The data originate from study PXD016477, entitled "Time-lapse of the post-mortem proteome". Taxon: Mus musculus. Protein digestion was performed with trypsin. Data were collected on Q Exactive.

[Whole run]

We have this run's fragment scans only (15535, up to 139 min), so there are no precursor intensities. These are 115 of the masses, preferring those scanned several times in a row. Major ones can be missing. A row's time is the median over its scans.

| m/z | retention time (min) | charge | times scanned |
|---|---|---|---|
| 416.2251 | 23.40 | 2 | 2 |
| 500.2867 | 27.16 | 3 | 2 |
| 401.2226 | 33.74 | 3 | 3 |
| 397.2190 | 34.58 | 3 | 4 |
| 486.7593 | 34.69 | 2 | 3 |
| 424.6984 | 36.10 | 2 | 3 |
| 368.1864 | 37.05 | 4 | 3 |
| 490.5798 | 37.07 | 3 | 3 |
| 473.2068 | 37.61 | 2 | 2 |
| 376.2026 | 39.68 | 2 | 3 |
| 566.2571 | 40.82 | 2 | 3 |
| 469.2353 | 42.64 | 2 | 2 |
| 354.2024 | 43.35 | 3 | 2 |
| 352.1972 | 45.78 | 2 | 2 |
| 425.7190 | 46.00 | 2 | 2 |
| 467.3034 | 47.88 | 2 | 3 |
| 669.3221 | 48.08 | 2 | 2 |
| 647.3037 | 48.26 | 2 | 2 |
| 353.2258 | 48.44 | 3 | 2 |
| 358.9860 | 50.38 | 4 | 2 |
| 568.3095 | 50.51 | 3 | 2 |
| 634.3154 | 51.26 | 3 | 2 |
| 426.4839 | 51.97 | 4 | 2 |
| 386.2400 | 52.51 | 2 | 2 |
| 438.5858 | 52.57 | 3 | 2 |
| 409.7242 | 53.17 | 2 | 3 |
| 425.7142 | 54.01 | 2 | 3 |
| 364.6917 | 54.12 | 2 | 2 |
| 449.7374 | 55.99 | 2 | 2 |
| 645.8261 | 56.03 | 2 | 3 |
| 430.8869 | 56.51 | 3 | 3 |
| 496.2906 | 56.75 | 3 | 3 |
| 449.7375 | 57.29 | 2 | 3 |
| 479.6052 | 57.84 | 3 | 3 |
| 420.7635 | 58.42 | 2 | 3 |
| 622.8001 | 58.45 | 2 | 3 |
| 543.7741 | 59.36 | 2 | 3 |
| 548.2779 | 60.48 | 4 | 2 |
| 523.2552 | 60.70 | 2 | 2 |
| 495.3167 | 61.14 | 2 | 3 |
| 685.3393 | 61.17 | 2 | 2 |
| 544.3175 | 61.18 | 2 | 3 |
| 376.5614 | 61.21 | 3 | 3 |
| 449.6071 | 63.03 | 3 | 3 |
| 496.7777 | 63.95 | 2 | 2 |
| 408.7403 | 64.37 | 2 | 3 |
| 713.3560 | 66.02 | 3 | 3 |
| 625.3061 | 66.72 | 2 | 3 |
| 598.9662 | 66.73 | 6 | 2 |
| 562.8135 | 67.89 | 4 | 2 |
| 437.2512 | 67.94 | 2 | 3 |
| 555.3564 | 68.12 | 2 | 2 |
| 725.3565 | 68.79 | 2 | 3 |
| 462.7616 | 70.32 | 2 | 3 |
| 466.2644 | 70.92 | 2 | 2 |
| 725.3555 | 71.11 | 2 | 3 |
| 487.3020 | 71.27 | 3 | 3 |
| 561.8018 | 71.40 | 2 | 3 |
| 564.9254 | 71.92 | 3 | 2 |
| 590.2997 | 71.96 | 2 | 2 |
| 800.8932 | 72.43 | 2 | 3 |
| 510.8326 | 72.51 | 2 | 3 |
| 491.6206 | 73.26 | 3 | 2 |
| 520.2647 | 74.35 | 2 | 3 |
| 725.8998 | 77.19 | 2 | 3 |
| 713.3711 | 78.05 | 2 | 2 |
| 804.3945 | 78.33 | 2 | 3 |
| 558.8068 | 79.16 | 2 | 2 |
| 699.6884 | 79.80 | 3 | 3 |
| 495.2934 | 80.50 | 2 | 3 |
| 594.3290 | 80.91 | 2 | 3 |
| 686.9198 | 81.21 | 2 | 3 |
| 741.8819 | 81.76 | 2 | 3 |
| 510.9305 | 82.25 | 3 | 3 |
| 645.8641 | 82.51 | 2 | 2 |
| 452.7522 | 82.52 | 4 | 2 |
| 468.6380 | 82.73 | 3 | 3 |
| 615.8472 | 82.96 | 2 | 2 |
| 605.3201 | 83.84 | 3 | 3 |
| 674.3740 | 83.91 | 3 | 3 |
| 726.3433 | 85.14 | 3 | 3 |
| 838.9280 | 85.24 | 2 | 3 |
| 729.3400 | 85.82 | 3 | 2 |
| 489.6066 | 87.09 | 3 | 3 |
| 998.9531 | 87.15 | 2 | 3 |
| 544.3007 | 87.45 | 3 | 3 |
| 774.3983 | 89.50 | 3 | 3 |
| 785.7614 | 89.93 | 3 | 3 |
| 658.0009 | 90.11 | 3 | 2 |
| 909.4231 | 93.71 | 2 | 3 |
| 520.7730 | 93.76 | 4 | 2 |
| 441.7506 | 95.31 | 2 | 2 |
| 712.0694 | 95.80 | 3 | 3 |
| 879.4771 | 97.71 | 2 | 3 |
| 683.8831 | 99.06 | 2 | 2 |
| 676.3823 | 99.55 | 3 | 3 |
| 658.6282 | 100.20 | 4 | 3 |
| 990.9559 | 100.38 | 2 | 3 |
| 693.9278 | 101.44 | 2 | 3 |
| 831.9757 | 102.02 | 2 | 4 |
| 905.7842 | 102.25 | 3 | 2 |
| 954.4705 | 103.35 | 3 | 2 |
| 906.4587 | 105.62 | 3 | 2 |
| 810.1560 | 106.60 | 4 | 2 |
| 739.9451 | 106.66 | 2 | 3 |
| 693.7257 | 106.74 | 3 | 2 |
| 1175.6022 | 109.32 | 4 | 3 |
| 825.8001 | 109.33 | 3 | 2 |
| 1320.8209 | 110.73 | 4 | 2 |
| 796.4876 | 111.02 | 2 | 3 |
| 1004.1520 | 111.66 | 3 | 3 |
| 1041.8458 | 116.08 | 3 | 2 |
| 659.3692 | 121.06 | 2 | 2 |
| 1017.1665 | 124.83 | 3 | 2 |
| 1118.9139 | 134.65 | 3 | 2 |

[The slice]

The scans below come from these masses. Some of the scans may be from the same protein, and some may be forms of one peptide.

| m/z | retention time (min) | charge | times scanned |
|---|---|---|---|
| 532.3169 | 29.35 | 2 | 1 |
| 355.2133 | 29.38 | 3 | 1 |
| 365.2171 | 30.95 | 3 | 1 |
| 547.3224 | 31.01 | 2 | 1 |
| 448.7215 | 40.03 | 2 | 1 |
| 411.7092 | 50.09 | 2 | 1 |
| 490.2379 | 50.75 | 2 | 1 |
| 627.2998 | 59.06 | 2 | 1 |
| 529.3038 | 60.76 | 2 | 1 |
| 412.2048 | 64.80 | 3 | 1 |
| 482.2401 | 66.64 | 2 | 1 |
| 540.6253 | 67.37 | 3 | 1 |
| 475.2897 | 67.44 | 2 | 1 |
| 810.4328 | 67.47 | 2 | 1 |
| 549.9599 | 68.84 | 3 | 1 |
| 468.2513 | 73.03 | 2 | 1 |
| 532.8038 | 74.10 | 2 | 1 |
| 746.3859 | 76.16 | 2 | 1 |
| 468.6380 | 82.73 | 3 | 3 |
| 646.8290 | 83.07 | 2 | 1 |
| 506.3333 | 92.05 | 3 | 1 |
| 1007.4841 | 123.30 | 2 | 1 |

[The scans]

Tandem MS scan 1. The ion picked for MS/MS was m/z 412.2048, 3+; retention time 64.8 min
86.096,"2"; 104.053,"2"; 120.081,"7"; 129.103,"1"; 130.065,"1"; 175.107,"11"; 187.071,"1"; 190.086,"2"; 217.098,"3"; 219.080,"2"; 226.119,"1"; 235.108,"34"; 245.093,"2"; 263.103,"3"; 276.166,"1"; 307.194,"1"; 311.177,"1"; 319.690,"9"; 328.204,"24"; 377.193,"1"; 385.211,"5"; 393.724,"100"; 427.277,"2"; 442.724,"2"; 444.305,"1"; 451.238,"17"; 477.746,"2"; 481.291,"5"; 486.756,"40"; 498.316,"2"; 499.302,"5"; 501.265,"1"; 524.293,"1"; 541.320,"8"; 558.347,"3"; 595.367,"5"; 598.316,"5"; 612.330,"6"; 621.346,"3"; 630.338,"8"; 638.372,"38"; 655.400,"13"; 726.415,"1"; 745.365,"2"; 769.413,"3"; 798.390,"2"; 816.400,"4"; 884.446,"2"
Fragment annotation: 444.305 -> y3+, 558.347 -> y4+, 655.400 -> y5+, 328.204 -> y5++, 393.724 -> y6++, 451.238 -> y7++, 486.756 -> y8++, 263.103 -> b2+, 427.277 -> y3-NH3+, 541.320 -> y4-NH3+, 638.372 -> y5-NH3+, 319.690 -> y5-NH3++, 769.413 -> y6-NH3+, 385.211 -> y6-NH3++, 884.446 -> y7-NH3+, 442.724 -> y7-NH3++, 477.746 -> y8-H2O++, 245.093 -> b2-H2O+, 235.108 -> a2+, 187.071 -> internal AD, 481.291 -> internal PNLR, 86.096 -> imm L/I, 104.053 -> imm M, 120.081 -> imm F
Possible identities:
1. DFADMPNLRR: 99%

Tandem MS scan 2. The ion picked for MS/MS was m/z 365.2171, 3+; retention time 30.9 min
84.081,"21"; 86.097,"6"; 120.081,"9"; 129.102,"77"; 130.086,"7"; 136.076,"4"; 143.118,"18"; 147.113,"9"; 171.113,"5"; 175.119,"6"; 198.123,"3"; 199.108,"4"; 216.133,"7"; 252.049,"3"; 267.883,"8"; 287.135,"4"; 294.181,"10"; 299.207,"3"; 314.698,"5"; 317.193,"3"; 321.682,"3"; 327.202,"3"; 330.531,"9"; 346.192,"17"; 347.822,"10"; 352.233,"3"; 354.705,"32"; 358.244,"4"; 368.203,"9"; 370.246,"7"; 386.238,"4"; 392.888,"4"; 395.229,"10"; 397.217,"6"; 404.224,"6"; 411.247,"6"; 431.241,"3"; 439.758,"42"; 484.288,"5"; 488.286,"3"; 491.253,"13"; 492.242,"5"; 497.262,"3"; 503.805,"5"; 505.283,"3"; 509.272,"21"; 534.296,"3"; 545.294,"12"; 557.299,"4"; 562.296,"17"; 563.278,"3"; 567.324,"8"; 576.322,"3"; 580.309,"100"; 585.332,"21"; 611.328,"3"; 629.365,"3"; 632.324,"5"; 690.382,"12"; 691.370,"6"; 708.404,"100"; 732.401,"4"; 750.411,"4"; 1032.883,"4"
Fragment annotation: 147.113 -> y1+, 294.181 -> y2+, 395.229 -> y3+, 509.272 -> y4+, 580.309 -> y5+, 708.404 -> y6+, 354.705 -> y6++, 411.247 -> y7++, 439.758 -> y8++, 503.805 -> y9++, 216.133 -> b2+, 386.238 -> b4+, 129.102 -> y1-H2O+, 130.086 -> y1-NH3+, 492.242 -> y4-NH3+, 562.296 -> y5-H2O+, 563.278 -> y5-NH3+, 691.370 -> y6-NH3+, 346.192 -> y6-NH3++, 431.241 -> y8-NH3++, 198.123 -> b2-H2O+, 199.108 -> b2-NH3+, 358.244 -> a4+, 143.118 -> internal GI-CO, 171.113 -> internal GI, 287.135 -> internal ANT, 299.207 -> internal KGI, 370.246 -> internal GIKA, 84.081 -> imm K-NH3, 86.097 -> imm L/I, 120.081 -> imm F
Possible identities:
1. SKGIKANTFK: 99%

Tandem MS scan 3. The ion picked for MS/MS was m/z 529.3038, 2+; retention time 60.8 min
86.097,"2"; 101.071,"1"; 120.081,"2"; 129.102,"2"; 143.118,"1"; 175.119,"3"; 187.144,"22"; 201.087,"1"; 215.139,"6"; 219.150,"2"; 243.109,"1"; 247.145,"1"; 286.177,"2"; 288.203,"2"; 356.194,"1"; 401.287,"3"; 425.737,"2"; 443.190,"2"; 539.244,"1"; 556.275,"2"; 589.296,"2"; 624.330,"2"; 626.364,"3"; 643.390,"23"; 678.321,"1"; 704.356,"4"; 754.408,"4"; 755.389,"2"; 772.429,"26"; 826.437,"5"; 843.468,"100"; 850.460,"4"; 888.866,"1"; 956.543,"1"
Fragment annotation: 175.119 -> y1+, 288.203 -> y2+, 401.287 -> y3+, 643.390 -> y5+, 772.429 -> y6+, 843.468 -> y7+, 215.139 -> b2+, 286.177 -> b3+, 626.364 -> y5-NH3+, 826.437 -> y7-NH3+, 187.144 -> a2+, 201.087 -> internal AE, 243.109 -> internal NQ, 356.194 -> internal NQL, 443.190 -> internal AENQ, 86.097 -> imm L/I, 101.071 -> imm Q
Possible identities:
1. TLAENQLLR: 99%

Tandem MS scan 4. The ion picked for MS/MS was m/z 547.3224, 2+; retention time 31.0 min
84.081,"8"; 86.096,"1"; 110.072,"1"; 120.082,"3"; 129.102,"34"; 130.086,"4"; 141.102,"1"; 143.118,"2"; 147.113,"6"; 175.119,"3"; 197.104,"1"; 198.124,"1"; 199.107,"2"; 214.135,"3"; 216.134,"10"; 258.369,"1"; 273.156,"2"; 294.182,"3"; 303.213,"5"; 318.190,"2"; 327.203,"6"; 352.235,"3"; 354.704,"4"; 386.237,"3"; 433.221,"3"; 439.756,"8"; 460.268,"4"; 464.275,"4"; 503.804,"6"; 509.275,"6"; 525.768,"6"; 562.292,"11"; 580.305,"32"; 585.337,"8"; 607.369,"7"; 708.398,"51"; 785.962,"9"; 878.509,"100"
The same neutral mass as scan 2, at another charge and at about the same time. The peaks in common include scan 2's y1+, y2+, y4+, y5+, y6+, y6++, y8++ and y9++.
Fragment annotation: 147.113 -> y1+, 294.182 -> y2+, 509.275 -> y4+, 580.305 -> y5+, 708.398 -> y6+, 354.704 -> y6++, 878.509 -> y8+, 439.756 -> y8++, 503.804 -> y9++, 216.134 -> b2+, 273.156 -> b3+, 386.237 -> b4+, 129.102 -> y1-H2O+, 130.086 -> y1-NH3+, 562.292 -> y5-H2O+, 198.124 -> b2-H2O+, 199.107 -> b2-NH3+, 84.081 -> imm K-NH3, 86.096 -> imm L/I, 120.082 -> imm F
Possible identities:
1. SKGIKANTFK: 99%

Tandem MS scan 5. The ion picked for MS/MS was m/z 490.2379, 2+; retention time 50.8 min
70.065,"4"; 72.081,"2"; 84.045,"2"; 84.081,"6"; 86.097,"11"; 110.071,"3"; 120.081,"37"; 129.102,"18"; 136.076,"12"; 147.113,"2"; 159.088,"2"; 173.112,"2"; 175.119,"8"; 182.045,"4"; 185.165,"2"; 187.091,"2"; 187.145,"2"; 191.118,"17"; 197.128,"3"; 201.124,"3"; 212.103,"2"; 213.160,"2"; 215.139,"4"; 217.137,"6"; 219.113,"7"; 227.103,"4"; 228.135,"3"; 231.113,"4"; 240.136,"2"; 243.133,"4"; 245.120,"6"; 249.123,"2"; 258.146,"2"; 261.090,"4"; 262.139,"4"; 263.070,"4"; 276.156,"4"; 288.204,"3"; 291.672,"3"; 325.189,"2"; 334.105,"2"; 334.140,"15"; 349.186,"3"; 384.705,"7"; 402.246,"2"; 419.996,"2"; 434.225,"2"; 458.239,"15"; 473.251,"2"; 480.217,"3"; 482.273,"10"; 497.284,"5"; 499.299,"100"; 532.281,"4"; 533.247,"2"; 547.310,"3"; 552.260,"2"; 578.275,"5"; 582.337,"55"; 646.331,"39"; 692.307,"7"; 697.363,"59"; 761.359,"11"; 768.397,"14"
Fragment annotation: 175.119 -> y1+, 288.204 -> y2+, 402.246 -> y3+, 499.299 -> y4+, 646.331 -> y5+, 761.359 -> y6+, 219.113 -> b2+, 334.140 -> b3+, 482.273 -> y4-NH3+, 582.337 -> y5-CH4SO+, 697.363 -> y6-CH4SO+, 768.397 -> y7-CH4SO+, 191.118 -> a2+, 458.239 -> parent-CH4SO++, 212.103 -> internal PN, 228.135 -> internal NL, 263.070 -> internal DM[Oxidation], 325.189 -> internal PNL, 334.105 -> internal ADM[Oxidation], 70.065 -> imm P, 86.097 -> imm L/I, 120.081 -> imm F
Possible identities:
1. FADM[Oxidation]PNLR: 99%

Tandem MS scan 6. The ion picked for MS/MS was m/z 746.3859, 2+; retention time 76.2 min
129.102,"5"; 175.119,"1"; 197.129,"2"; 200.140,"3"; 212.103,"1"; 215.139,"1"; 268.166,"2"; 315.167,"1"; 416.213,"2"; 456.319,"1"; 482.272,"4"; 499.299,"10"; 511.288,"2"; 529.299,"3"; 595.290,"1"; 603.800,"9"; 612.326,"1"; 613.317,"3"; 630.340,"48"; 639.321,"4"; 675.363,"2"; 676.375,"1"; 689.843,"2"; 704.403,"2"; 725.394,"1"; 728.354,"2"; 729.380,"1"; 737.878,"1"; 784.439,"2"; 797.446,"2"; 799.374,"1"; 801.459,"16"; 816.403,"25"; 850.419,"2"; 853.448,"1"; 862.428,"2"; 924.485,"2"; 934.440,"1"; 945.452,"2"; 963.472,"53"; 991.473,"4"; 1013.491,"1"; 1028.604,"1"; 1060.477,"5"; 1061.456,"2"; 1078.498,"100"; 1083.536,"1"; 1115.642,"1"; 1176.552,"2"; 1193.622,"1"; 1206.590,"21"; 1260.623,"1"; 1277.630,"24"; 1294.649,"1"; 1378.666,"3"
Fragment annotation: 175.119 -> y1+, 499.299 -> y4+, 630.340 -> y5+, 816.403 -> y7+, 963.472 -> y8+, 1078.498 -> y9+, 1206.590 -> y10+, 603.800 -> y10++, 1277.630 -> y11+, 639.321 -> y11++, 689.843 -> y12++, 215.139 -> b2+, 529.299 -> b5+, 862.428 -> b8+, 482.272 -> y4-NH3+, 613.317 -> y5-NH3+, 799.374 -> y7-NH3+, 945.452 -> y8-H2O+, 595.290 -> y10-NH3++, 197.129 -> b2-H2O+, 268.166 -> b3-H2O+, 511.288 -> b5-H2O+, 737.878 -> parent-NH3++, 200.140 -> internal AK, 212.103 -> internal PN, 315.167 -> internal AKD, 416.213 -> internal TAKD
Possible identities:
1. LTAKDFADMPNLR: 99%

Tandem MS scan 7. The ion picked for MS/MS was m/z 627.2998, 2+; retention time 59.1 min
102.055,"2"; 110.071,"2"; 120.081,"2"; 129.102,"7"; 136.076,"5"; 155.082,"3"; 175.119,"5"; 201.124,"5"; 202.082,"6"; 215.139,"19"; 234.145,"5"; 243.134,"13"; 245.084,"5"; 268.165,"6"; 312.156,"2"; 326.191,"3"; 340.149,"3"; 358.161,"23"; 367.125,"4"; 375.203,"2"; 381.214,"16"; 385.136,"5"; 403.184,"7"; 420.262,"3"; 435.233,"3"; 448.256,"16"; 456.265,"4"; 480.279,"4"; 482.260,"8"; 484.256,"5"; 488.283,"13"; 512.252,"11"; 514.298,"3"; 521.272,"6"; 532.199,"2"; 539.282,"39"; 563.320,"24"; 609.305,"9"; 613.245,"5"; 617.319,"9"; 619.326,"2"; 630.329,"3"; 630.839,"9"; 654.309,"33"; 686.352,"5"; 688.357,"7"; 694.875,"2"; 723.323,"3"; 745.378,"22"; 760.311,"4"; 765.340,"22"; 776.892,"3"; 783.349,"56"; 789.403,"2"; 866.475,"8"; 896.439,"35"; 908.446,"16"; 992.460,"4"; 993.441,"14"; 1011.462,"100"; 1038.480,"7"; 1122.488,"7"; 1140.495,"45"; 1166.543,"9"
Fragment annotation: 234.145 -> y2+, 381.214 -> y3+, 482.260 -> y4+, 539.282 -> y5+, 654.309 -> y6+, 783.349 -> y7+, 896.439 -> y8+, 1011.462 -> y9+, 1140.495 -> y10+, 243.134 -> b2+, 358.161 -> b3+, 129.102 -> y1-H2O+, 521.272 -> y5-H2O+, 765.340 -> y7-H2O+, 1122.488 -> y10-H2O+, 340.149 -> b3-H2O+, 215.139 -> a2+, 102.055 -> imm E, 120.081 -> imm F
Possible identities:
1. IEDIEDGTFSK: 99%

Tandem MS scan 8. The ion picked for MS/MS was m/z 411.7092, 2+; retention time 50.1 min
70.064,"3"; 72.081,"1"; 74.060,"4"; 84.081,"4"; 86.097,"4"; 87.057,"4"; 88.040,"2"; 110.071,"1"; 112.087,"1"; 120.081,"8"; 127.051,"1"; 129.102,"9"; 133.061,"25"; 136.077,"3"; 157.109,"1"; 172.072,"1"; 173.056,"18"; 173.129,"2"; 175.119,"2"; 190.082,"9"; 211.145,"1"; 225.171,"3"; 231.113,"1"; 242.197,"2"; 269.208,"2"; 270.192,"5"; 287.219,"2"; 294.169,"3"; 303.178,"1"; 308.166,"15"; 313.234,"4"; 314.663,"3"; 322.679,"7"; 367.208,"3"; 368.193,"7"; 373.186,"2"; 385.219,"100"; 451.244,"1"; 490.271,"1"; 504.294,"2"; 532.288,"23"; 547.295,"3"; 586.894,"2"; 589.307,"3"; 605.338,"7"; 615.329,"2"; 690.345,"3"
Fragment annotation: 133.061 -> y1+, 190.082 -> y2+, 270.192 -> b2+, 385.219 -> b3+, 532.288 -> b4+, 172.072 -> y2-H2O+, 173.056 -> y2-NH3+, 367.208 -> b3-H2O+, 368.193 -> b3-NH3+, 615.329 -> b5-H2O+, 308.166 -> b5-H2O++, 242.197 -> a2+, 504.294 -> a4+, 74.060 -> imm T, 86.097 -> imm L/I, 88.040 -> imm D, 112.087 -> imm R-NH3, 120.081 -> imm F
Possible identities:
1. RLDFTGN: 98%

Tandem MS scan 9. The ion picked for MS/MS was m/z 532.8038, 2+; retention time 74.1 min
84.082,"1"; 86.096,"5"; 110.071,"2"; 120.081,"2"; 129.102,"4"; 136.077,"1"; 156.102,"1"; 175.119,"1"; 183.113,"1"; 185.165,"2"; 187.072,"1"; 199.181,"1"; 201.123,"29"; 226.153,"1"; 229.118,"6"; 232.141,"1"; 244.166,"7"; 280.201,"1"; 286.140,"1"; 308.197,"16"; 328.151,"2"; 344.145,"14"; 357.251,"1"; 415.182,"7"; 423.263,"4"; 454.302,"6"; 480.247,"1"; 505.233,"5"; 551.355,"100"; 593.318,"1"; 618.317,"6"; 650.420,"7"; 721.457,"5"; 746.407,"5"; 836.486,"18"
Fragment annotation: 244.166 -> y2+, 357.251 -> y3+, 454.302 -> y4+, 551.355 -> y5+, 650.420 -> y6+, 721.457 -> y7+, 836.486 -> y8+, 229.118 -> b2+, 344.145 -> b3+, 415.182 -> b4+, 129.102 -> y1-H2O+, 226.153 -> y2-H2O+, 201.123 -> a2+, 187.072 -> internal DA, 286.140 -> internal DAV, 308.197 -> internal PPL, 86.096 -> imm L/I
Possible identities:
1. DIDAVPPLPK: 99%

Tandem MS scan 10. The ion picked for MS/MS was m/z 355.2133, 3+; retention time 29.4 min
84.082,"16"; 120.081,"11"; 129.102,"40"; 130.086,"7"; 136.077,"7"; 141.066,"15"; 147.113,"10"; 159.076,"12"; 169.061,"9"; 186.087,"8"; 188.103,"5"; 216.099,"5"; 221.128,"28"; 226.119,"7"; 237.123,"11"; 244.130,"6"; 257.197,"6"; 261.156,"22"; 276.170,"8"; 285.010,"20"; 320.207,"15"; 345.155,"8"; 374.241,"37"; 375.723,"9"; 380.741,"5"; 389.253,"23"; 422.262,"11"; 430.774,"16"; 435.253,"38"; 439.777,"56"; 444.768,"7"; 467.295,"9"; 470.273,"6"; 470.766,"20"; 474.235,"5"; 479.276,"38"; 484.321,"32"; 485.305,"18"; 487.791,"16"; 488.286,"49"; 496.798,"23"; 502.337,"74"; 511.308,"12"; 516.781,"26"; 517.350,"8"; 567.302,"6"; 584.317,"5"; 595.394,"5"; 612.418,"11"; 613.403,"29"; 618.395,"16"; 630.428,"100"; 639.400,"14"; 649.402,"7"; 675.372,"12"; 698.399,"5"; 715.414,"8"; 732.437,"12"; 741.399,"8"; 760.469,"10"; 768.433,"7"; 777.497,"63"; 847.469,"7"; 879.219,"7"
Fragment annotation: 147.113 -> y1+, 261.156 -> y2+, 374.241 -> y3+, 502.337 -> y4+, 630.428 -> y5+, 777.497 -> y6+, 389.253 -> y6++, 439.777 -> y7++, 496.798 -> y8++, 186.087 -> b2+, 129.102 -> y1-H2O+, 130.086 -> y1-NH3+, 244.130 -> y2-NH3+, 484.321 -> y4-H2O+, 485.305 -> y4-NH3+, 613.403 -> y5-NH3+, 760.469 -> y6-NH3+, 380.741 -> y6-NH3++, 430.774 -> y7-H2O++, 487.791 -> y8-H2O++, 488.286 -> y8-NH3++, 169.061 -> b2-NH3+, 188.103 -> internal NT-CO, 216.099 -> internal NT, 257.197 -> internal KK, 276.170 -> internal FK, 517.350 -> internal FKKL, 84.082 -> imm K-NH3, 120.081 -> imm F
Possible identities:
1. ANTFKKLNK: 99%

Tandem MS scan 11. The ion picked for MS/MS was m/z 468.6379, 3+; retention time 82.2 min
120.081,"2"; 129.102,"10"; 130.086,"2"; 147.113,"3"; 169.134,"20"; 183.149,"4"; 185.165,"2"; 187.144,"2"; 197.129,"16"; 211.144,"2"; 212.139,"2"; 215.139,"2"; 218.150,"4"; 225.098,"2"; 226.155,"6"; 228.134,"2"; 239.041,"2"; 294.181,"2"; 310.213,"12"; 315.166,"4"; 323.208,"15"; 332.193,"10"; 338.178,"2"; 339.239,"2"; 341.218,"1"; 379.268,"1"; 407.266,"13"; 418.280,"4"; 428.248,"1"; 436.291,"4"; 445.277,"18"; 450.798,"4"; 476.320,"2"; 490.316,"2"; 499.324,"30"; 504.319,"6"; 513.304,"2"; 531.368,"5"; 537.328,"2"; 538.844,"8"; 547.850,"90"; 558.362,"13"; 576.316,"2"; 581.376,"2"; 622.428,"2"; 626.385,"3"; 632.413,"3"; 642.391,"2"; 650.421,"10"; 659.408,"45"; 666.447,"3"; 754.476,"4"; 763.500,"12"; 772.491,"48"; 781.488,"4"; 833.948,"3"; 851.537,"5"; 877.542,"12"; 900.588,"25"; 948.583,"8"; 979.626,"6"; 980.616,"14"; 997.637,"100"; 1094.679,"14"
Fragment annotation: 147.113 -> y1+, 218.150 -> y2+, 332.193 -> y3+, 445.277 -> y4+, 558.362 -> y5+, 659.408 -> y6+, 772.491 -> y7+, 900.588 -> y8+, 450.798 -> y8++, 997.637 -> y9+, 499.324 -> y9++, 547.850 -> y10++, 197.129 -> b2+, 310.213 -> b3+, 407.266 -> b4+, 504.319 -> b5+, 632.413 -> b6+, 129.102 -> y1-H2O+, 130.086 -> y1-NH3+, 315.166 -> y3-NH3+, 428.248 -> y4-NH3+, 754.476 -> y7-H2O+, 979.626 -> y9-H2O+, 980.616 -> y9-NH3+, 490.316 -> y9-H2O++, 538.844 -> y10-H2O++, 169.134 -> a2+, 379.268 -> a4+, 476.320 -> a5+, 183.149 -> internal LP-CO, 187.144 -> internal LT-CO, 211.144 -> internal LP, 215.139 -> internal LT, 226.155 -> internal PK, 228.134 -> internal LN, 323.208 -> internal PPK, 339.239 -> internal PKL, 341.218 -> internal LLN, 436.291 -> internal LPPK, 650.421 -> internal PPKLTL
Possible identities:
1. PVLPPKLTLLNAK: 99%

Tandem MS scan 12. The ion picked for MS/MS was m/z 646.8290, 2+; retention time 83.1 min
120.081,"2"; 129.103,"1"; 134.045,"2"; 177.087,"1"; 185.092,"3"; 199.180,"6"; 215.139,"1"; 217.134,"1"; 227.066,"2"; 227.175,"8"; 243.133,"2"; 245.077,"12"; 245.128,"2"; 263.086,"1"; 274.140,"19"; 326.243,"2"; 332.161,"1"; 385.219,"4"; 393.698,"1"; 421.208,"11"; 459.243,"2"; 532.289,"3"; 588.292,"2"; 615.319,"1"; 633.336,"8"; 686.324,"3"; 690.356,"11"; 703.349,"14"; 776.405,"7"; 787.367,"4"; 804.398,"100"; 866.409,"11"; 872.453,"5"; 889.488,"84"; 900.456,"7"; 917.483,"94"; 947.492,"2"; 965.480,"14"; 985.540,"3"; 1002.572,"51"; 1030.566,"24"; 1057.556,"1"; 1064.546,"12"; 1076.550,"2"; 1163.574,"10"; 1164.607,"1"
Fragment annotation: 134.045 -> y1+, 263.086 -> y2+, 385.219 -> b3+, 532.289 -> b4+, 633.336 -> b5+, 690.356 -> b6+, 804.398 -> b7+, 917.483 -> b8+, 459.243 -> b8++, 1030.566 -> b9+, 245.077 -> y2-H2O+, 615.319 -> b5-H2O+, 787.367 -> b7-NH3+, 393.698 -> b7-H2O++, 900.456 -> b8-NH3+, 776.405 -> a7+, 889.488 -> a8+, 1002.572 -> a9+, 199.180 -> internal LI-CO, 215.139 -> internal IE-CO, 227.175 -> internal LI, 243.133 -> internal IE, 120.081 -> imm F
Possible identities:
1. RLDFTGNLIED: 99%

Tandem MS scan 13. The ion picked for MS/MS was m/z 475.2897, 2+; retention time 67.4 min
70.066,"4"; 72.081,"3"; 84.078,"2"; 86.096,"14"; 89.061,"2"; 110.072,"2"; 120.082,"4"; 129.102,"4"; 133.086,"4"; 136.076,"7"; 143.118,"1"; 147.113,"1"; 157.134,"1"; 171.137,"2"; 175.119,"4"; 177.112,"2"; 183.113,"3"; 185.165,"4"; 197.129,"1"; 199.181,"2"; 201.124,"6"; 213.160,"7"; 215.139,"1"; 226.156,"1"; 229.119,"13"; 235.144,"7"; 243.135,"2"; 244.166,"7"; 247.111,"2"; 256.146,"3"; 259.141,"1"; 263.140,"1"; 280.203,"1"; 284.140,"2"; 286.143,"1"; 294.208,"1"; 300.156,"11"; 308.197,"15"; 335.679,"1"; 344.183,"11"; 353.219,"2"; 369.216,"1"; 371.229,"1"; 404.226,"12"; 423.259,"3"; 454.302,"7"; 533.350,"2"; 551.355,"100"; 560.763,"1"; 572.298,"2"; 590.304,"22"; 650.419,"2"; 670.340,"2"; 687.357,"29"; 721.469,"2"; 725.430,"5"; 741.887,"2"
Against scan 9, the neutral mass is about 115.03 Da lighter. The peaks in common include scan 9's y2+, y4+, y5+ and y6+. Moved by the same mass: scan 9's b3+ to 229.119 (b2+ here), b4+ to 300.156 (b3+ here).
Fragment annotation: 147.113 -> y1+, 244.166 -> y2+, 454.302 -> y4+, 551.355 -> y5+, 650.419 -> y6+, 229.119 -> b2+, 300.156 -> b3+, 129.102 -> y1-H2O+, 226.156 -> y2-H2O+, 201.124 -> a2+, 197.129 -> internal VP, 308.197 -> internal PPL, 70.066 -> imm P, 72.081 -> imm V, 86.096 -> imm L/I
Possible identities:
1. IDAVPPLPK: 99%

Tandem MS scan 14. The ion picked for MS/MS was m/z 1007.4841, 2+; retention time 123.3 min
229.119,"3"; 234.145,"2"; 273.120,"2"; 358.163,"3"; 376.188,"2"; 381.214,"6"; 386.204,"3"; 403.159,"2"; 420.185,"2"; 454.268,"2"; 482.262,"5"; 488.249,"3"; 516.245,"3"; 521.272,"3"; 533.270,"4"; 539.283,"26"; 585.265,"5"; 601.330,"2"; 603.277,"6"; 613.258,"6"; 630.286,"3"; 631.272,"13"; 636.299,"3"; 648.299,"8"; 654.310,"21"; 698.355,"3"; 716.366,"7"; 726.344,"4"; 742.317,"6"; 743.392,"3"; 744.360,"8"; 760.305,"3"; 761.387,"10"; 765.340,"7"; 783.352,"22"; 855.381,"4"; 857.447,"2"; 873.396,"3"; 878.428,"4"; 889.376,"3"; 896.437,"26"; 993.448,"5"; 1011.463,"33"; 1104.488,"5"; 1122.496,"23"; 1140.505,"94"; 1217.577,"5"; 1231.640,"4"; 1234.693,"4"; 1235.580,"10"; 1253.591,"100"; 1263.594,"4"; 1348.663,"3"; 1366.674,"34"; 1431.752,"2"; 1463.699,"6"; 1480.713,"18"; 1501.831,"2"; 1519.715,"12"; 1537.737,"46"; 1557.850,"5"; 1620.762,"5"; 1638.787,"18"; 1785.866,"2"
Against scan 7, the neutral mass is about 760.37 Da heavier. Recurring here: that scan's y3+, y4+, y5+, y6+, y7+, y8+, y9+ and y10+.
Fragment annotation: 234.145 -> y2+, 381.214 -> y3+, 482.262 -> y4+, 539.283 -> y5+, 654.310 -> y6+, 783.352 -> y7+, 896.437 -> y8+, 1011.463 -> y9+, 1140.505 -> y10+, 1253.591 -> y11+, 1366.674 -> y12+, 1480.713 -> y13+, 1537.737 -> y14+, 1638.787 -> y15+, 1785.866 -> y16+, 229.119 -> b2+, 376.188 -> b3+, 648.299 -> b6+, 761.387 -> b7+, 521.272 -> y5-H2O+, 636.299 -> y6-H2O+, 765.340 -> y7-H2O+, 878.428 -> y8-H2O+, 993.448 -> y9-H2O+, 1122.496 -> y10-H2O+, 1235.580 -> y11-H2O+, 1348.663 -> y12-H2O+, 1463.699 -> y13-NH3+, 516.245 -> b5-H2O+, 630.286 -> b6-H2O+, 631.272 -> b6-NH3+, 744.360 -> b7-NH3+, 857.447 -> b8-NH3+, 273.120 -> internal TGN, 358.163 -> internal IED, 386.204 -> internal TGNL, 420.185 -> internal FTGN
Possible identities:
1. LDFTGNLIEDIEDGTFSK: 99%

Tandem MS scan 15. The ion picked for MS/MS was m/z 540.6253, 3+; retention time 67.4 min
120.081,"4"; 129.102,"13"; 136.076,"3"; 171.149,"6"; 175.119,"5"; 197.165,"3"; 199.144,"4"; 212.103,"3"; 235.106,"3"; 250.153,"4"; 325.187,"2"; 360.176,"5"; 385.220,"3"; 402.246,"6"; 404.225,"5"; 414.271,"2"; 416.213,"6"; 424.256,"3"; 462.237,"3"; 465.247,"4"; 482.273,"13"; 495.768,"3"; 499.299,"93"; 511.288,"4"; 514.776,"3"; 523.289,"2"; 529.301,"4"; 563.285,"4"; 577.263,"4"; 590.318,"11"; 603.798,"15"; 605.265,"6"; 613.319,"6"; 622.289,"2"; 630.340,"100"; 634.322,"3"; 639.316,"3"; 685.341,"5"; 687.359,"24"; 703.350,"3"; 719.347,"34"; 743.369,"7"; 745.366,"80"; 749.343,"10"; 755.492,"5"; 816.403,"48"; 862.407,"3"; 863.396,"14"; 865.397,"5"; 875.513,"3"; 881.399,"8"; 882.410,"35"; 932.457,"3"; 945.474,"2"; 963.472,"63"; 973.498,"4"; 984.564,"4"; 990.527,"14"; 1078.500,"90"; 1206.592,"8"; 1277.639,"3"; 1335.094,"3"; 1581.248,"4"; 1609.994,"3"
Relative to scan 6, this peptide measures about 128.10 Da heavier. The peaks in common include that scan's y5+, y7+, y8+, y9+, y10+, y10++, y11+ and y11++. Moved by the same mass: that scan's b8+ to 990.527 (b9+ here).
Fragment annotation: 175.119 -> y1+, 402.246 -> y3+, 499.299 -> y4+, 250.153 -> y4++, 630.340 -> y5+, 745.366 -> y6+, 816.403 -> y7+, 963.472 -> y8+, 1078.500 -> y9+, 1206.592 -> y10+, 603.798 -> y10++, 1277.639 -> y11+, 639.316 -> y11++, 414.271 -> b4+, 990.527 -> b9+, 495.768 -> b9++, 385.220 -> y3-NH3+, 482.273 -> y4-NH3+, 613.319 -> y5-NH3+, 973.498 -> b9-NH3+, 212.103 -> internal PN, 325.187 -> internal PNL, 416.213 -> internal TAKD, 462.237 -> internal AKDF, 120.081 -> imm F
Possible identities:
1. KLTAKDFADMPNLR: 99%

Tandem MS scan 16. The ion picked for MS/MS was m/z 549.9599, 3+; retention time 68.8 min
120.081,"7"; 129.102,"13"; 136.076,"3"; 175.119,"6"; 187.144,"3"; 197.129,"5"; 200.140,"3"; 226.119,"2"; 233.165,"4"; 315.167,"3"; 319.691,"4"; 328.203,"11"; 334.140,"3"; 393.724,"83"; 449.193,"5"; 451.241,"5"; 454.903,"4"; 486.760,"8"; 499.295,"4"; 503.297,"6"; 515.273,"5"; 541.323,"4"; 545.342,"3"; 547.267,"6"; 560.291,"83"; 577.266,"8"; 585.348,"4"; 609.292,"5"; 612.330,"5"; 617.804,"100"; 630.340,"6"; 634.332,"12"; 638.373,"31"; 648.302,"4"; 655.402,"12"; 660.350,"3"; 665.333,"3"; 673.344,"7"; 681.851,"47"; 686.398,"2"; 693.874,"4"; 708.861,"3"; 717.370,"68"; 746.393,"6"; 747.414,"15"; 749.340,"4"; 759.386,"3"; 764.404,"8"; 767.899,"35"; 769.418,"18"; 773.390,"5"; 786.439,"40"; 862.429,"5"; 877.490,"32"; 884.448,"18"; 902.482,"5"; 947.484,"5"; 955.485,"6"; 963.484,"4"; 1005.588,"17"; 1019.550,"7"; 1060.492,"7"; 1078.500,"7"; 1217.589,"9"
Relative to scan 6, the neutral mass is about 156.10 Da heavier. The peaks in common include that scan's b8+ and y1+. Moved by the same mass, divided by the ion's charge: that scan's y4+ to 655.402 (y5+ here), y5+ to 786.439 (y6+ here), y10++ to 681.851 (y11++ here), y11++ to 717.370 (y12++ here), y12++ to 767.899 (y13++ here).
Fragment annotation: 175.119 -> y1+, 655.402 -> y5+, 328.203 -> y5++, 786.439 -> y6+, 393.724 -> y6++, 451.241 -> y7++, 486.760 -> y8++, 560.291 -> y9++, 617.804 -> y10++, 681.851 -> y11++, 454.903 -> y11+++, 717.370 -> y12++, 767.899 -> y13++, 747.414 -> b7+, 862.429 -> b8+, 541.323 -> y4-NH3+, 638.373 -> y5-NH3+, 319.691 -> y5-NH3++, 769.418 -> y6-NH3+, 884.448 -> y7-NH3+, 955.485 -> y8-NH3+, 1217.589 -> y10-NH3+, 609.292 -> y10-NH3++, 673.344 -> y11-NH3++, 708.861 -> y12-NH3++, 759.386 -> y13-NH3++, 197.129 -> b2-H2O+, 187.144 -> a2+, 200.140 -> internal AK, 315.167 -> internal AKD, 334.140 -> internal DFA, 120.081 -> imm F
Possible identities:
1. LTAKDFADMPNLRR: 99%

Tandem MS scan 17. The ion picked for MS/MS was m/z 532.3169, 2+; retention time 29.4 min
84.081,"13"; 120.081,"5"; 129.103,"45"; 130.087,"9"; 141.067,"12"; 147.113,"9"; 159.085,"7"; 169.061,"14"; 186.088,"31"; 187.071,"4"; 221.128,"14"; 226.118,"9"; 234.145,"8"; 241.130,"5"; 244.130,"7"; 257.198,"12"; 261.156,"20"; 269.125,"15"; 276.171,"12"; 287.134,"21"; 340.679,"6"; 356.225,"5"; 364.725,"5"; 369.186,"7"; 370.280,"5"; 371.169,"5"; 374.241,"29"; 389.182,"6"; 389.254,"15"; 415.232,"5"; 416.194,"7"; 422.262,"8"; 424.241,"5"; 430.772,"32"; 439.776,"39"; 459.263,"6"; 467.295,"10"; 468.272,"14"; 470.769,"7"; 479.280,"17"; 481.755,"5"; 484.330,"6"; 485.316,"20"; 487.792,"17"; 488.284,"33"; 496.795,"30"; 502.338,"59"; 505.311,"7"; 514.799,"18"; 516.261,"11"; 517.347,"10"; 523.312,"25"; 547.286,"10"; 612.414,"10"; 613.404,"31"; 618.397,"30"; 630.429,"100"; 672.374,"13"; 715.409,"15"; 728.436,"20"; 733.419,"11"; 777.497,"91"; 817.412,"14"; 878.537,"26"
The same neutral mass as scan 10, in a different charge state and at about the same time. Recurring here: scan 10's y2+, y3+, y4+, y5+, y6+, y6++, y7++ and y8++.
Fragment annotation: 147.113 -> y1+, 261.156 -> y2+, 374.241 -> y3+, 502.338 -> y4+, 630.429 -> y5+, 777.497 -> y6+, 389.254 -> y6++, 878.537 -> y7+, 439.776 -> y7++, 496.795 -> y8++, 186.088 -> b2+, 287.134 -> b3+, 459.263 -> b8++, 129.103 -> y1-H2O+, 130.087 -> y1-NH3+, 244.130 -> y2-NH3+, 485.316 -> y4-NH3+, 613.404 -> y5-NH3+, 430.772 -> y7-H2O++, 487.792 -> y8-H2O++, 488.284 -> y8-NH3++, 169.061 -> b2-NH3+, 269.125 -> b3-H2O+, 416.194 -> b4-H2O+, 672.374 -> b6-H2O+, 523.312 -> parent-H2O++, 257.198 -> internal KK, 276.171 -> internal FK, 370.280 -> internal KKL, 505.311 -> internal TFKK, 517.347 -> internal FKKL, 84.081 -> imm K-NH3, 120.081 -> imm F
Possible identities:
1. ANTFKKLNK: 99%

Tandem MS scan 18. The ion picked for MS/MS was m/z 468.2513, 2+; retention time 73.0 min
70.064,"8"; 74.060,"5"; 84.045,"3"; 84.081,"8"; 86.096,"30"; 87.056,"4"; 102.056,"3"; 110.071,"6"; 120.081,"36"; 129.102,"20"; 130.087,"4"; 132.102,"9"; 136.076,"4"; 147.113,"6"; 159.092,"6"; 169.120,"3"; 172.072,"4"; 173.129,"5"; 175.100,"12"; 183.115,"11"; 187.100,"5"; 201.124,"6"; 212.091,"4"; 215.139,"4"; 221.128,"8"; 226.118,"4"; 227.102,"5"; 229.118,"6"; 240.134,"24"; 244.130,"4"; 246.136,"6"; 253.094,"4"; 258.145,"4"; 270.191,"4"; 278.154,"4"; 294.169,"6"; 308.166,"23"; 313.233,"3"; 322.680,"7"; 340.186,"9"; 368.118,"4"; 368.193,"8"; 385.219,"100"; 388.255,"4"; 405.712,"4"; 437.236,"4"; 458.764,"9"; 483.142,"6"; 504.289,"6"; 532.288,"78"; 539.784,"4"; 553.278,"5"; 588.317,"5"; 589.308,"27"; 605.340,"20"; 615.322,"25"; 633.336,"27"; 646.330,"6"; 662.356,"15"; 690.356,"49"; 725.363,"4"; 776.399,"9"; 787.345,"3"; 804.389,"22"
Against scan 8, the neutral mass is about 113.08 Da heavier. Shared peaks include that scan's b2+, b3+ and b4+.
Fragment annotation: 132.102 -> y1+, 270.191 -> b2+, 385.219 -> b3+, 532.288 -> b4+, 633.336 -> b5+, 690.356 -> b6+, 229.118 -> y2-NH3+, 368.193 -> b3-NH3+, 615.322 -> b5-H2O+, 308.166 -> b5-H2O++, 605.340 -> a5+, 172.072 -> internal GN, 74.060 -> imm T, 86.096 -> imm L/I, 87.056 -> imm N, 120.081 -> imm F
Possible identities:
1. RLDFTGNL: 99%

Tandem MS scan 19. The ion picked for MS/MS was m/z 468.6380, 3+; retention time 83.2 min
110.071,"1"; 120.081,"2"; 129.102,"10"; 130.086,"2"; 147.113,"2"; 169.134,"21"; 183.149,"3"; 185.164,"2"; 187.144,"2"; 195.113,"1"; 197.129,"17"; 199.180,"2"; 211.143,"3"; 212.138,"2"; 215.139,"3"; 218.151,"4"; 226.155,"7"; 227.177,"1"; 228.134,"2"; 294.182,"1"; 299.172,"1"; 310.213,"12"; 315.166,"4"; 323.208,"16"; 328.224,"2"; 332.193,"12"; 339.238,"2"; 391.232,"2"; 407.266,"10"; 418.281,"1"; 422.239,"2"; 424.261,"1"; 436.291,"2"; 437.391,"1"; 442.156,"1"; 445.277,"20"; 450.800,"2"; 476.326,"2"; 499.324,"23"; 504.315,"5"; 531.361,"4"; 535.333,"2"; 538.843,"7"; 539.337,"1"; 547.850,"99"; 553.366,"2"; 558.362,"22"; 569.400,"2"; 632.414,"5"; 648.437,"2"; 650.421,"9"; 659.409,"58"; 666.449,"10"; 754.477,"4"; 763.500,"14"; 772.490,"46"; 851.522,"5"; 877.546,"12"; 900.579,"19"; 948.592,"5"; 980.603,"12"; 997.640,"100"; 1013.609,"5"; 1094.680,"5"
Same precursor as scan 11. The peaks in common include that scan's y5+, y6+, y7+, y8+, y8++, y9+, y9++ and y10++.
Fragment annotation: 147.113 -> y1+, 218.151 -> y2+, 332.193 -> y3+, 445.277 -> y4+, 558.362 -> y5+, 659.409 -> y6+, 772.490 -> y7+, 900.579 -> y8+, 450.800 -> y8++, 997.640 -> y9+, 499.324 -> y9++, 547.850 -> y10++, 197.129 -> b2+, 310.213 -> b3+, 407.266 -> b4+, 504.315 -> b5+, 632.414 -> b6+, 129.102 -> y1-H2O+, 130.086 -> y1-NH3+, 315.166 -> y3-NH3+, 754.477 -> y7-H2O+, 538.843 -> y10-H2O++, 539.337 -> y10-NH3++, 169.134 -> a2+, 476.326 -> a5+, 183.149 -> internal LP-CO, 187.144 -> internal LT-CO, 195.113 -> internal PP, 199.180 -> internal LL-CO, 211.143 -> internal LP, 215.139 -> internal LT, 226.155 -> internal PK, 227.177 -> internal LL, 228.134 -> internal LN, 299.172 -> internal LNA, 323.208 -> internal PPK, 328.224 -> internal LTL, 339.238 -> internal PKL, 436.291 -> internal LPPK, 650.421 -> internal PPKLTL
Possible identities:
1. PVLPPKLTLLNAK: 99%

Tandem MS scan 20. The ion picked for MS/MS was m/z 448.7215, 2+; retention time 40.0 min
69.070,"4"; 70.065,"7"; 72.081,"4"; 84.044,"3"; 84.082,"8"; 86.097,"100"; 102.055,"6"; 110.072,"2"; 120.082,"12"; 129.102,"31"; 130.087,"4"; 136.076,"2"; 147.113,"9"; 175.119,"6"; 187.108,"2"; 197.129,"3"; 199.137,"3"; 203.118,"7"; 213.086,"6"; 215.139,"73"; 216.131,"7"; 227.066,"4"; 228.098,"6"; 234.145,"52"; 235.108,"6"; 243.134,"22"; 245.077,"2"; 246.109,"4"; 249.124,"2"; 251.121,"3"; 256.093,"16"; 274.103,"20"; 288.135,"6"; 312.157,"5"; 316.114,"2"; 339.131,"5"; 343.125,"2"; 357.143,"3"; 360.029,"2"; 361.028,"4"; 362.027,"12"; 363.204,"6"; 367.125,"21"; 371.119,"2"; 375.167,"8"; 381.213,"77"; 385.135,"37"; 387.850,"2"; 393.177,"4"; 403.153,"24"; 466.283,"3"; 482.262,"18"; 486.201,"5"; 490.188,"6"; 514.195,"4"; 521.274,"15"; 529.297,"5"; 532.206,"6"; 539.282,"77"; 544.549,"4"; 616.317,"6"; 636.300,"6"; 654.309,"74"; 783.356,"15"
Against scan 7, the neutral mass is about 357.16 Da lighter. Recurring here: that scan's b2+, y2+, y3+, y4+, y5+, y6+ and y7+.
Fragment annotation: 147.113 -> y1+, 234.145 -> y2+, 381.213 -> y3+, 482.262 -> y4+, 539.282 -> y5+, 654.309 -> y6+, 783.356 -> y7+, 243.134 -> b2+, 129.102 -> y1-H2O+, 130.087 -> y1-NH3+, 363.204 -> y3-H2O+, 521.274 -> y5-H2O+, 636.300 -> y6-H2O+, 215.139 -> a2+, 227.066 -> internal ED-H2O, 235.108 -> internal FS, 245.077 -> internal ED, 249.124 -> internal TF, 256.093 -> internal DGT-H2O, 274.103 -> internal DGT, 393.177 -> internal GTFS, 84.044 -> imm E-H2O, 84.082 -> imm K-NH3, 86.097 -> imm L/I, 102.055 -> imm E, 120.082 -> imm F
Possible identities:
1. IEDGTFSK: 99%

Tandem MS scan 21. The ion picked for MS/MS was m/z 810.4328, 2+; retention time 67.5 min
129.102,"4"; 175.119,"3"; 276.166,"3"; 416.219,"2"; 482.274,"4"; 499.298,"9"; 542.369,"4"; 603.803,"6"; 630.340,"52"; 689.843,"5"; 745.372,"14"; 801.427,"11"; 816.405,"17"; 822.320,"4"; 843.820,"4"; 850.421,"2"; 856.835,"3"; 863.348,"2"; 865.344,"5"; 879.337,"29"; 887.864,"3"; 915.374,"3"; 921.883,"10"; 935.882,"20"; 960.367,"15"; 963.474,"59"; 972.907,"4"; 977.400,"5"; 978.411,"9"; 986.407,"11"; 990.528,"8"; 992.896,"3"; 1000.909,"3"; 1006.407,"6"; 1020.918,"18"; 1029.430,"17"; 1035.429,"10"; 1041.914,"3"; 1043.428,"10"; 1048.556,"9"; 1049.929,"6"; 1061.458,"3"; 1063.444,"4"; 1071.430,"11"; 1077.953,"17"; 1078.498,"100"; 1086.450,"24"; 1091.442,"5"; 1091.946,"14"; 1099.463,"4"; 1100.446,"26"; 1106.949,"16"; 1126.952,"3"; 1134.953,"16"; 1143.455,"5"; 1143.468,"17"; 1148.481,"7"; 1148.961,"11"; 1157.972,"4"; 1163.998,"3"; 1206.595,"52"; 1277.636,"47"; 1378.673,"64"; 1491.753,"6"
The same neutral mass as scan 15, at another charge and at about the same time. The peaks in common include that scan's y5+, y6+, y7+, y8+, y9+, y10+, y10++ and y11+.
Fragment annotation: 175.119 -> y1+, 499.298 -> y4+, 630.340 -> y5+, 745.372 -> y6+, 816.405 -> y7+, 963.474 -> y8+, 1078.498 -> y9+, 1206.595 -> y10+, 603.803 -> y10++, 1277.636 -> y11+, 1378.673 -> y12+, 689.843 -> y12++, 1491.753 -> y13+, 542.369 -> b5+, 990.528 -> b9+, 482.274 -> y4-NH3+, 801.427 -> parent-H2O++
Possible identities:
1. KLTAKDFADMPNLR: 99%

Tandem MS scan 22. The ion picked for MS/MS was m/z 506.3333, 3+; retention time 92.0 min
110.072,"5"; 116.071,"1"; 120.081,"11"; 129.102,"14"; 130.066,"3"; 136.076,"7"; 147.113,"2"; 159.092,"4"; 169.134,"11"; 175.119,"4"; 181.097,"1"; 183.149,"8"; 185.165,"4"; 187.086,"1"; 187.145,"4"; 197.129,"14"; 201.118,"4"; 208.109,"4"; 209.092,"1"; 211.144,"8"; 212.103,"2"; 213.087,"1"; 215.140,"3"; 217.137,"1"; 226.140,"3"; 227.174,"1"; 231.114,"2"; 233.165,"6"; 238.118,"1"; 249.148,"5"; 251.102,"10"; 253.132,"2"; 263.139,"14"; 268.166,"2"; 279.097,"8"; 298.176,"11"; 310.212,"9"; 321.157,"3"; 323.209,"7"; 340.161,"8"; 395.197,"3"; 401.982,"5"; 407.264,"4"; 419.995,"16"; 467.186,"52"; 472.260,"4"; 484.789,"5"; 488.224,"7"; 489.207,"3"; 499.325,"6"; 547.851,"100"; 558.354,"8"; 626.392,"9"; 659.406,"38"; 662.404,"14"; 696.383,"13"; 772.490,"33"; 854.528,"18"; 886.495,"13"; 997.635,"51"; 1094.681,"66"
Against scan 19, the neutral mass is about 113.09 Da heavier. Recurring here: that scan's y1+, y5+, y6+, y7+, y9+, y9++ and y10++. Moved by the same mass: scan 19's b2+ to 310.212 (b3+ here).
Fragment annotation: 147.113 -> y1+, 558.354 -> y5+, 659.406 -> y6+, 772.490 -> y7+, 997.635 -> y9+, 499.325 -> y9++, 1094.681 -> y10+, 547.851 -> y10++, 211.144 -> b2+, 310.212 -> b3+, 129.102 -> y1-H2O+, 183.149 -> a2+, 169.134 -> internal PV-CO, 187.145 -> internal LT-CO, 197.129 -> internal PV, 215.140 -> internal LT, 227.174 -> internal LL, 323.209 -> internal PPK, 407.264 -> internal PVLP
Possible identities:
1. LPVLPPKLTLLNAK: 99%

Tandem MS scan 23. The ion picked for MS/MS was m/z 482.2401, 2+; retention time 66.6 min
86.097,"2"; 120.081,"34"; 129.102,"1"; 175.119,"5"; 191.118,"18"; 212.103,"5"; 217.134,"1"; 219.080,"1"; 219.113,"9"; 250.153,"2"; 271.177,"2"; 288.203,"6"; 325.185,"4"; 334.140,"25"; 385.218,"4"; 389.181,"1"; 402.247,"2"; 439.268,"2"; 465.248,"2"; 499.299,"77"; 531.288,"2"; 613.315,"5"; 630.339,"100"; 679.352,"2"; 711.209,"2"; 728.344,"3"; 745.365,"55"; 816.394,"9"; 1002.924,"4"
Relative to scan 5, this peptide measures about 16.00 Da lighter. The peaks in common include scan 5's b2+, b3+, y1+, y2+, y3+ and y4+. Shifted by that mass: scan 5's y5+ to 630.339, y6+ to 745.365.
Fragment annotation: 175.119 -> y1+, 288.203 -> y2+, 402.247 -> y3+, 499.299 -> y4+, 250.153 -> y4++, 630.339 -> y5+, 745.365 -> y6+, 219.113 -> b2+, 334.140 -> b3+, 271.177 -> y2-NH3+, 385.218 -> y3-NH3+, 613.315 -> y5-NH3+, 728.344 -> y6-NH3+, 191.118 -> a2+, 212.103 -> internal PN, 325.185 -> internal PNL, 86.097 -> imm L/I, 120.081 -> imm F
Possible identities:
1. FADMPNLR: 99%

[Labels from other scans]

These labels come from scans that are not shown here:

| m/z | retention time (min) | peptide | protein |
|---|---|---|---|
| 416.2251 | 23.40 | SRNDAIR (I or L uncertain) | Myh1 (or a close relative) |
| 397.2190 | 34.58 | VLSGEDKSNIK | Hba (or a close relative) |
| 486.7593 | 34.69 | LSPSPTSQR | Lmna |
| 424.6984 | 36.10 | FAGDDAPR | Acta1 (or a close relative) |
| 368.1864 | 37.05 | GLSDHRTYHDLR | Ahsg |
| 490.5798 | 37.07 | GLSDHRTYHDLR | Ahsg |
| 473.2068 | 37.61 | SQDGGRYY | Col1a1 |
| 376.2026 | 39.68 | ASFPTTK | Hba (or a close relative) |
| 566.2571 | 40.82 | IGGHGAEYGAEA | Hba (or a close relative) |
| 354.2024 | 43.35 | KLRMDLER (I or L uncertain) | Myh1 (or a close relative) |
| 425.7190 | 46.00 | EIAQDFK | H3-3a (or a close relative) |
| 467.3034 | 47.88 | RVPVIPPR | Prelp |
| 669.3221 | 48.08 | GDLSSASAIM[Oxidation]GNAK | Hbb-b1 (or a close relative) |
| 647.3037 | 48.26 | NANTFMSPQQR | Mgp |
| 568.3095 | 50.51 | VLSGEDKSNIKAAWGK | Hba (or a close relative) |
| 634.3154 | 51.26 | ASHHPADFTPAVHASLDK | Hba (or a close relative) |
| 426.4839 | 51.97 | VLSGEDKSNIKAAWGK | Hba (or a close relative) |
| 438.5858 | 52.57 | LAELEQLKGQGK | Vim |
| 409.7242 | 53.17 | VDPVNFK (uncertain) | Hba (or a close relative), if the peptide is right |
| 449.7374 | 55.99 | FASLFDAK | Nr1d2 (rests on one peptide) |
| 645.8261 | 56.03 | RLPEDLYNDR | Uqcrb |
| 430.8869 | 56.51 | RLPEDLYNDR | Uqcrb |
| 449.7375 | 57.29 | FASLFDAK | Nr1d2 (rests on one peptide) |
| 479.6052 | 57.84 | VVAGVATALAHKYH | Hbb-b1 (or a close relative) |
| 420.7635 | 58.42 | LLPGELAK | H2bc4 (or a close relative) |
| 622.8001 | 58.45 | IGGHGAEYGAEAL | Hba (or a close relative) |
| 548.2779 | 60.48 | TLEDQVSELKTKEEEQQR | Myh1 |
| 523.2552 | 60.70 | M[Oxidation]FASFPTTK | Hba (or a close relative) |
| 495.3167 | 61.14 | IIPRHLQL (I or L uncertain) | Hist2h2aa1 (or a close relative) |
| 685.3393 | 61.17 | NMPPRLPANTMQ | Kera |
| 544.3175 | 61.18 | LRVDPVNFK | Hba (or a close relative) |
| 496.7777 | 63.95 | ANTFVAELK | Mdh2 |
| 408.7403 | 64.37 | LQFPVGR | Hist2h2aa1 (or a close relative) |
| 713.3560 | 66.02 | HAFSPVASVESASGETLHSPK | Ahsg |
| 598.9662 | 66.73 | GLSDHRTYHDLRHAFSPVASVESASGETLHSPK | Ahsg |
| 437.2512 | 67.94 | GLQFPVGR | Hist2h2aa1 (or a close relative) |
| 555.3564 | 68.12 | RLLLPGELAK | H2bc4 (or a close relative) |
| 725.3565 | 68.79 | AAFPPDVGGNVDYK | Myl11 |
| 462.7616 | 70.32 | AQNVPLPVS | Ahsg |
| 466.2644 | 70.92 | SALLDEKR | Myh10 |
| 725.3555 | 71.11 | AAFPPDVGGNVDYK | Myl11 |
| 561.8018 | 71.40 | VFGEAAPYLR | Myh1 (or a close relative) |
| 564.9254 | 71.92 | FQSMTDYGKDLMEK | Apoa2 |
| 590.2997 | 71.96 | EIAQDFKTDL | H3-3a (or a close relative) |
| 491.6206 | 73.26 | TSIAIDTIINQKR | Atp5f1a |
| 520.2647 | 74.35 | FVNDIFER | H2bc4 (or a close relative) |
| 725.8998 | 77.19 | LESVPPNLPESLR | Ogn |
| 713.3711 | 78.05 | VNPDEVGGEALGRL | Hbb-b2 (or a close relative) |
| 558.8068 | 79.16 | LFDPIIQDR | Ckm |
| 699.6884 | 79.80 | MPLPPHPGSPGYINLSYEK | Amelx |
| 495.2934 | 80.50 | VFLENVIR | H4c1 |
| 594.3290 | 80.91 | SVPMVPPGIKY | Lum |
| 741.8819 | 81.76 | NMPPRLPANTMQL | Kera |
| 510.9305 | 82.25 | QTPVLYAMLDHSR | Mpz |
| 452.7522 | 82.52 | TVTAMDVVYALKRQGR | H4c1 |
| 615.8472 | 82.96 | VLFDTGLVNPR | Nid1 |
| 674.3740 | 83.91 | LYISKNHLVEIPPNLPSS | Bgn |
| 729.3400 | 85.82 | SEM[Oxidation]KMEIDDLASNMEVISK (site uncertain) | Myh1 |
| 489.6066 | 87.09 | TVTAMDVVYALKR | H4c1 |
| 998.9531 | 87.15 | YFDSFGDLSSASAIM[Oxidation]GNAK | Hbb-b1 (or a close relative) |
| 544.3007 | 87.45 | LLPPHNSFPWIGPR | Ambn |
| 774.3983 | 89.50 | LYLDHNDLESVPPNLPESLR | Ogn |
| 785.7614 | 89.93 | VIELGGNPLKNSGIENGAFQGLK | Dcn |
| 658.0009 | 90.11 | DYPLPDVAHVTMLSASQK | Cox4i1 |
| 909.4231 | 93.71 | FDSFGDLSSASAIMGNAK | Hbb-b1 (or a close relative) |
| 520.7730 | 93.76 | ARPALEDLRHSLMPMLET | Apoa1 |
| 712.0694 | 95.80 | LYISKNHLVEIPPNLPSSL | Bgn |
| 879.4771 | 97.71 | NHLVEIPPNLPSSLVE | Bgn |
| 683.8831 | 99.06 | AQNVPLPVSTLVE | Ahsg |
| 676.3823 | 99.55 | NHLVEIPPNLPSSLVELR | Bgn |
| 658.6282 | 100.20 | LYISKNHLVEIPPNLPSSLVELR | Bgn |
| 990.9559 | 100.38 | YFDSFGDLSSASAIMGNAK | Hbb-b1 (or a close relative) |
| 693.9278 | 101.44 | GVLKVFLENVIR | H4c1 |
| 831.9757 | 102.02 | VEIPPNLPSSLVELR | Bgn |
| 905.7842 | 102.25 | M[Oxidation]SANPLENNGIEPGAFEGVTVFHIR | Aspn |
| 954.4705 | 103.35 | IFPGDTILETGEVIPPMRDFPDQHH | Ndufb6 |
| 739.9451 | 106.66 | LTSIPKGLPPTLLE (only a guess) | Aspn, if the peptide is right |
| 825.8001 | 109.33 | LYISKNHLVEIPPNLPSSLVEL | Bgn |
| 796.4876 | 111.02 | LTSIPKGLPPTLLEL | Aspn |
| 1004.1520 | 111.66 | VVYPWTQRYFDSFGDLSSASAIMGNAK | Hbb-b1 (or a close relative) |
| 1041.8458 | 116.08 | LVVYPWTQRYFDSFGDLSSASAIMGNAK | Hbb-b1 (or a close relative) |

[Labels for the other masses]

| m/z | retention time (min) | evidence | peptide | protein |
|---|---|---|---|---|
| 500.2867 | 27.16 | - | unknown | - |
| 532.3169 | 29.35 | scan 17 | ANTFKKLNK | Ogn |
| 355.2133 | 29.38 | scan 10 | ANTFKKLNK | Ogn |
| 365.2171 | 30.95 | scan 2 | SKGIKANTFK | Ogn |
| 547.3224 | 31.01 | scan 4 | SKGIKANTFK | Ogn |
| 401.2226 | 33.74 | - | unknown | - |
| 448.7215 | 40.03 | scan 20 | IEDGTFSK | Ogn |
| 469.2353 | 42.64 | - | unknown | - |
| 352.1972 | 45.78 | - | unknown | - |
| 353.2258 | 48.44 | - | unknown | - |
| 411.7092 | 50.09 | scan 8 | RLDFTGN | Ogn |
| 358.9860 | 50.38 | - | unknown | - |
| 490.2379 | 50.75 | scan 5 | FADM[Oxidation]PNLR | Ogn |
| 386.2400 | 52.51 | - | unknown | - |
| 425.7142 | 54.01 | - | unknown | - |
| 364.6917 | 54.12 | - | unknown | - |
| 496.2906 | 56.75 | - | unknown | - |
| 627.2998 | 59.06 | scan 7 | IEDIEDGTFSK | Ogn |
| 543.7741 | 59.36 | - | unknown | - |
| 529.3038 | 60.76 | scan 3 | TLAENQLLR | Ogn |
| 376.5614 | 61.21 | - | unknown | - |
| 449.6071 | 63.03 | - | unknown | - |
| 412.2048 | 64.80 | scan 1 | DFADMPNLRR | Ogn |
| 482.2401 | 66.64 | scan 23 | FADMPNLR | Ogn |
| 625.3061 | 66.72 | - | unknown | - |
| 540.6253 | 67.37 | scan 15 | KLTAKDFADMPNLR | Ogn |
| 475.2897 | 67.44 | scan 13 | IDAVPPLPK | Ogn |
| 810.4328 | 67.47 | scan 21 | KLTAKDFADMPNLR | Ogn |
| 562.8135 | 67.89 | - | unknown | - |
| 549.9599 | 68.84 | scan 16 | LTAKDFADMPNLRR | Ogn |
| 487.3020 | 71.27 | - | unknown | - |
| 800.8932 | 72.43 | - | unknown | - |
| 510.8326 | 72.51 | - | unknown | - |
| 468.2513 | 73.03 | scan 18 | RLDFTGNL | Ogn |
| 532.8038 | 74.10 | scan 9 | DIDAVPPLPK | Ogn |
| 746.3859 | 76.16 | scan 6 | LTAKDFADMPNLR | Ogn |
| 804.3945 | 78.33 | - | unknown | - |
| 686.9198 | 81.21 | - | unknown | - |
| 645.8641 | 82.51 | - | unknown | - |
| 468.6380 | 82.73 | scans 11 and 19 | PVLPPKLTLLNAK | Ogn |
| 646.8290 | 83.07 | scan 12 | RLDFTGNLIED | Ogn |
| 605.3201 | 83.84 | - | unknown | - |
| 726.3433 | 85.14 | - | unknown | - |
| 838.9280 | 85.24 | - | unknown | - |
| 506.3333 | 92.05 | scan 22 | LPVLPPKLTLLNAK | Ogn |
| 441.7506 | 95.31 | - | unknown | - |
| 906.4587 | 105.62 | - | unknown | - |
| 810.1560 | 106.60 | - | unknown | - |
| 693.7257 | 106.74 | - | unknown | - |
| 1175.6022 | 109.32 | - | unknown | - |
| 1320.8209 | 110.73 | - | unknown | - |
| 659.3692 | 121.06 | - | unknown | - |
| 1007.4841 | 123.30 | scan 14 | LDFTGNLIEDIEDGTFSK | Ogn |
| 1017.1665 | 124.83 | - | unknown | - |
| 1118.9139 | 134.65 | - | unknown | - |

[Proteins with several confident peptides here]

- Scans 1, 2, 3, 4, 5, 6, 7, 8, 9, 10, 11, 12, 13, 14, 15, 16, 17, 18, 19, 20, 21, 22 and 23: 18 peptides of Mimecan (Ogn, Q62000). These scans cover residues 110-119, 133-165, 173-195 and 201-214 of its 298 residues.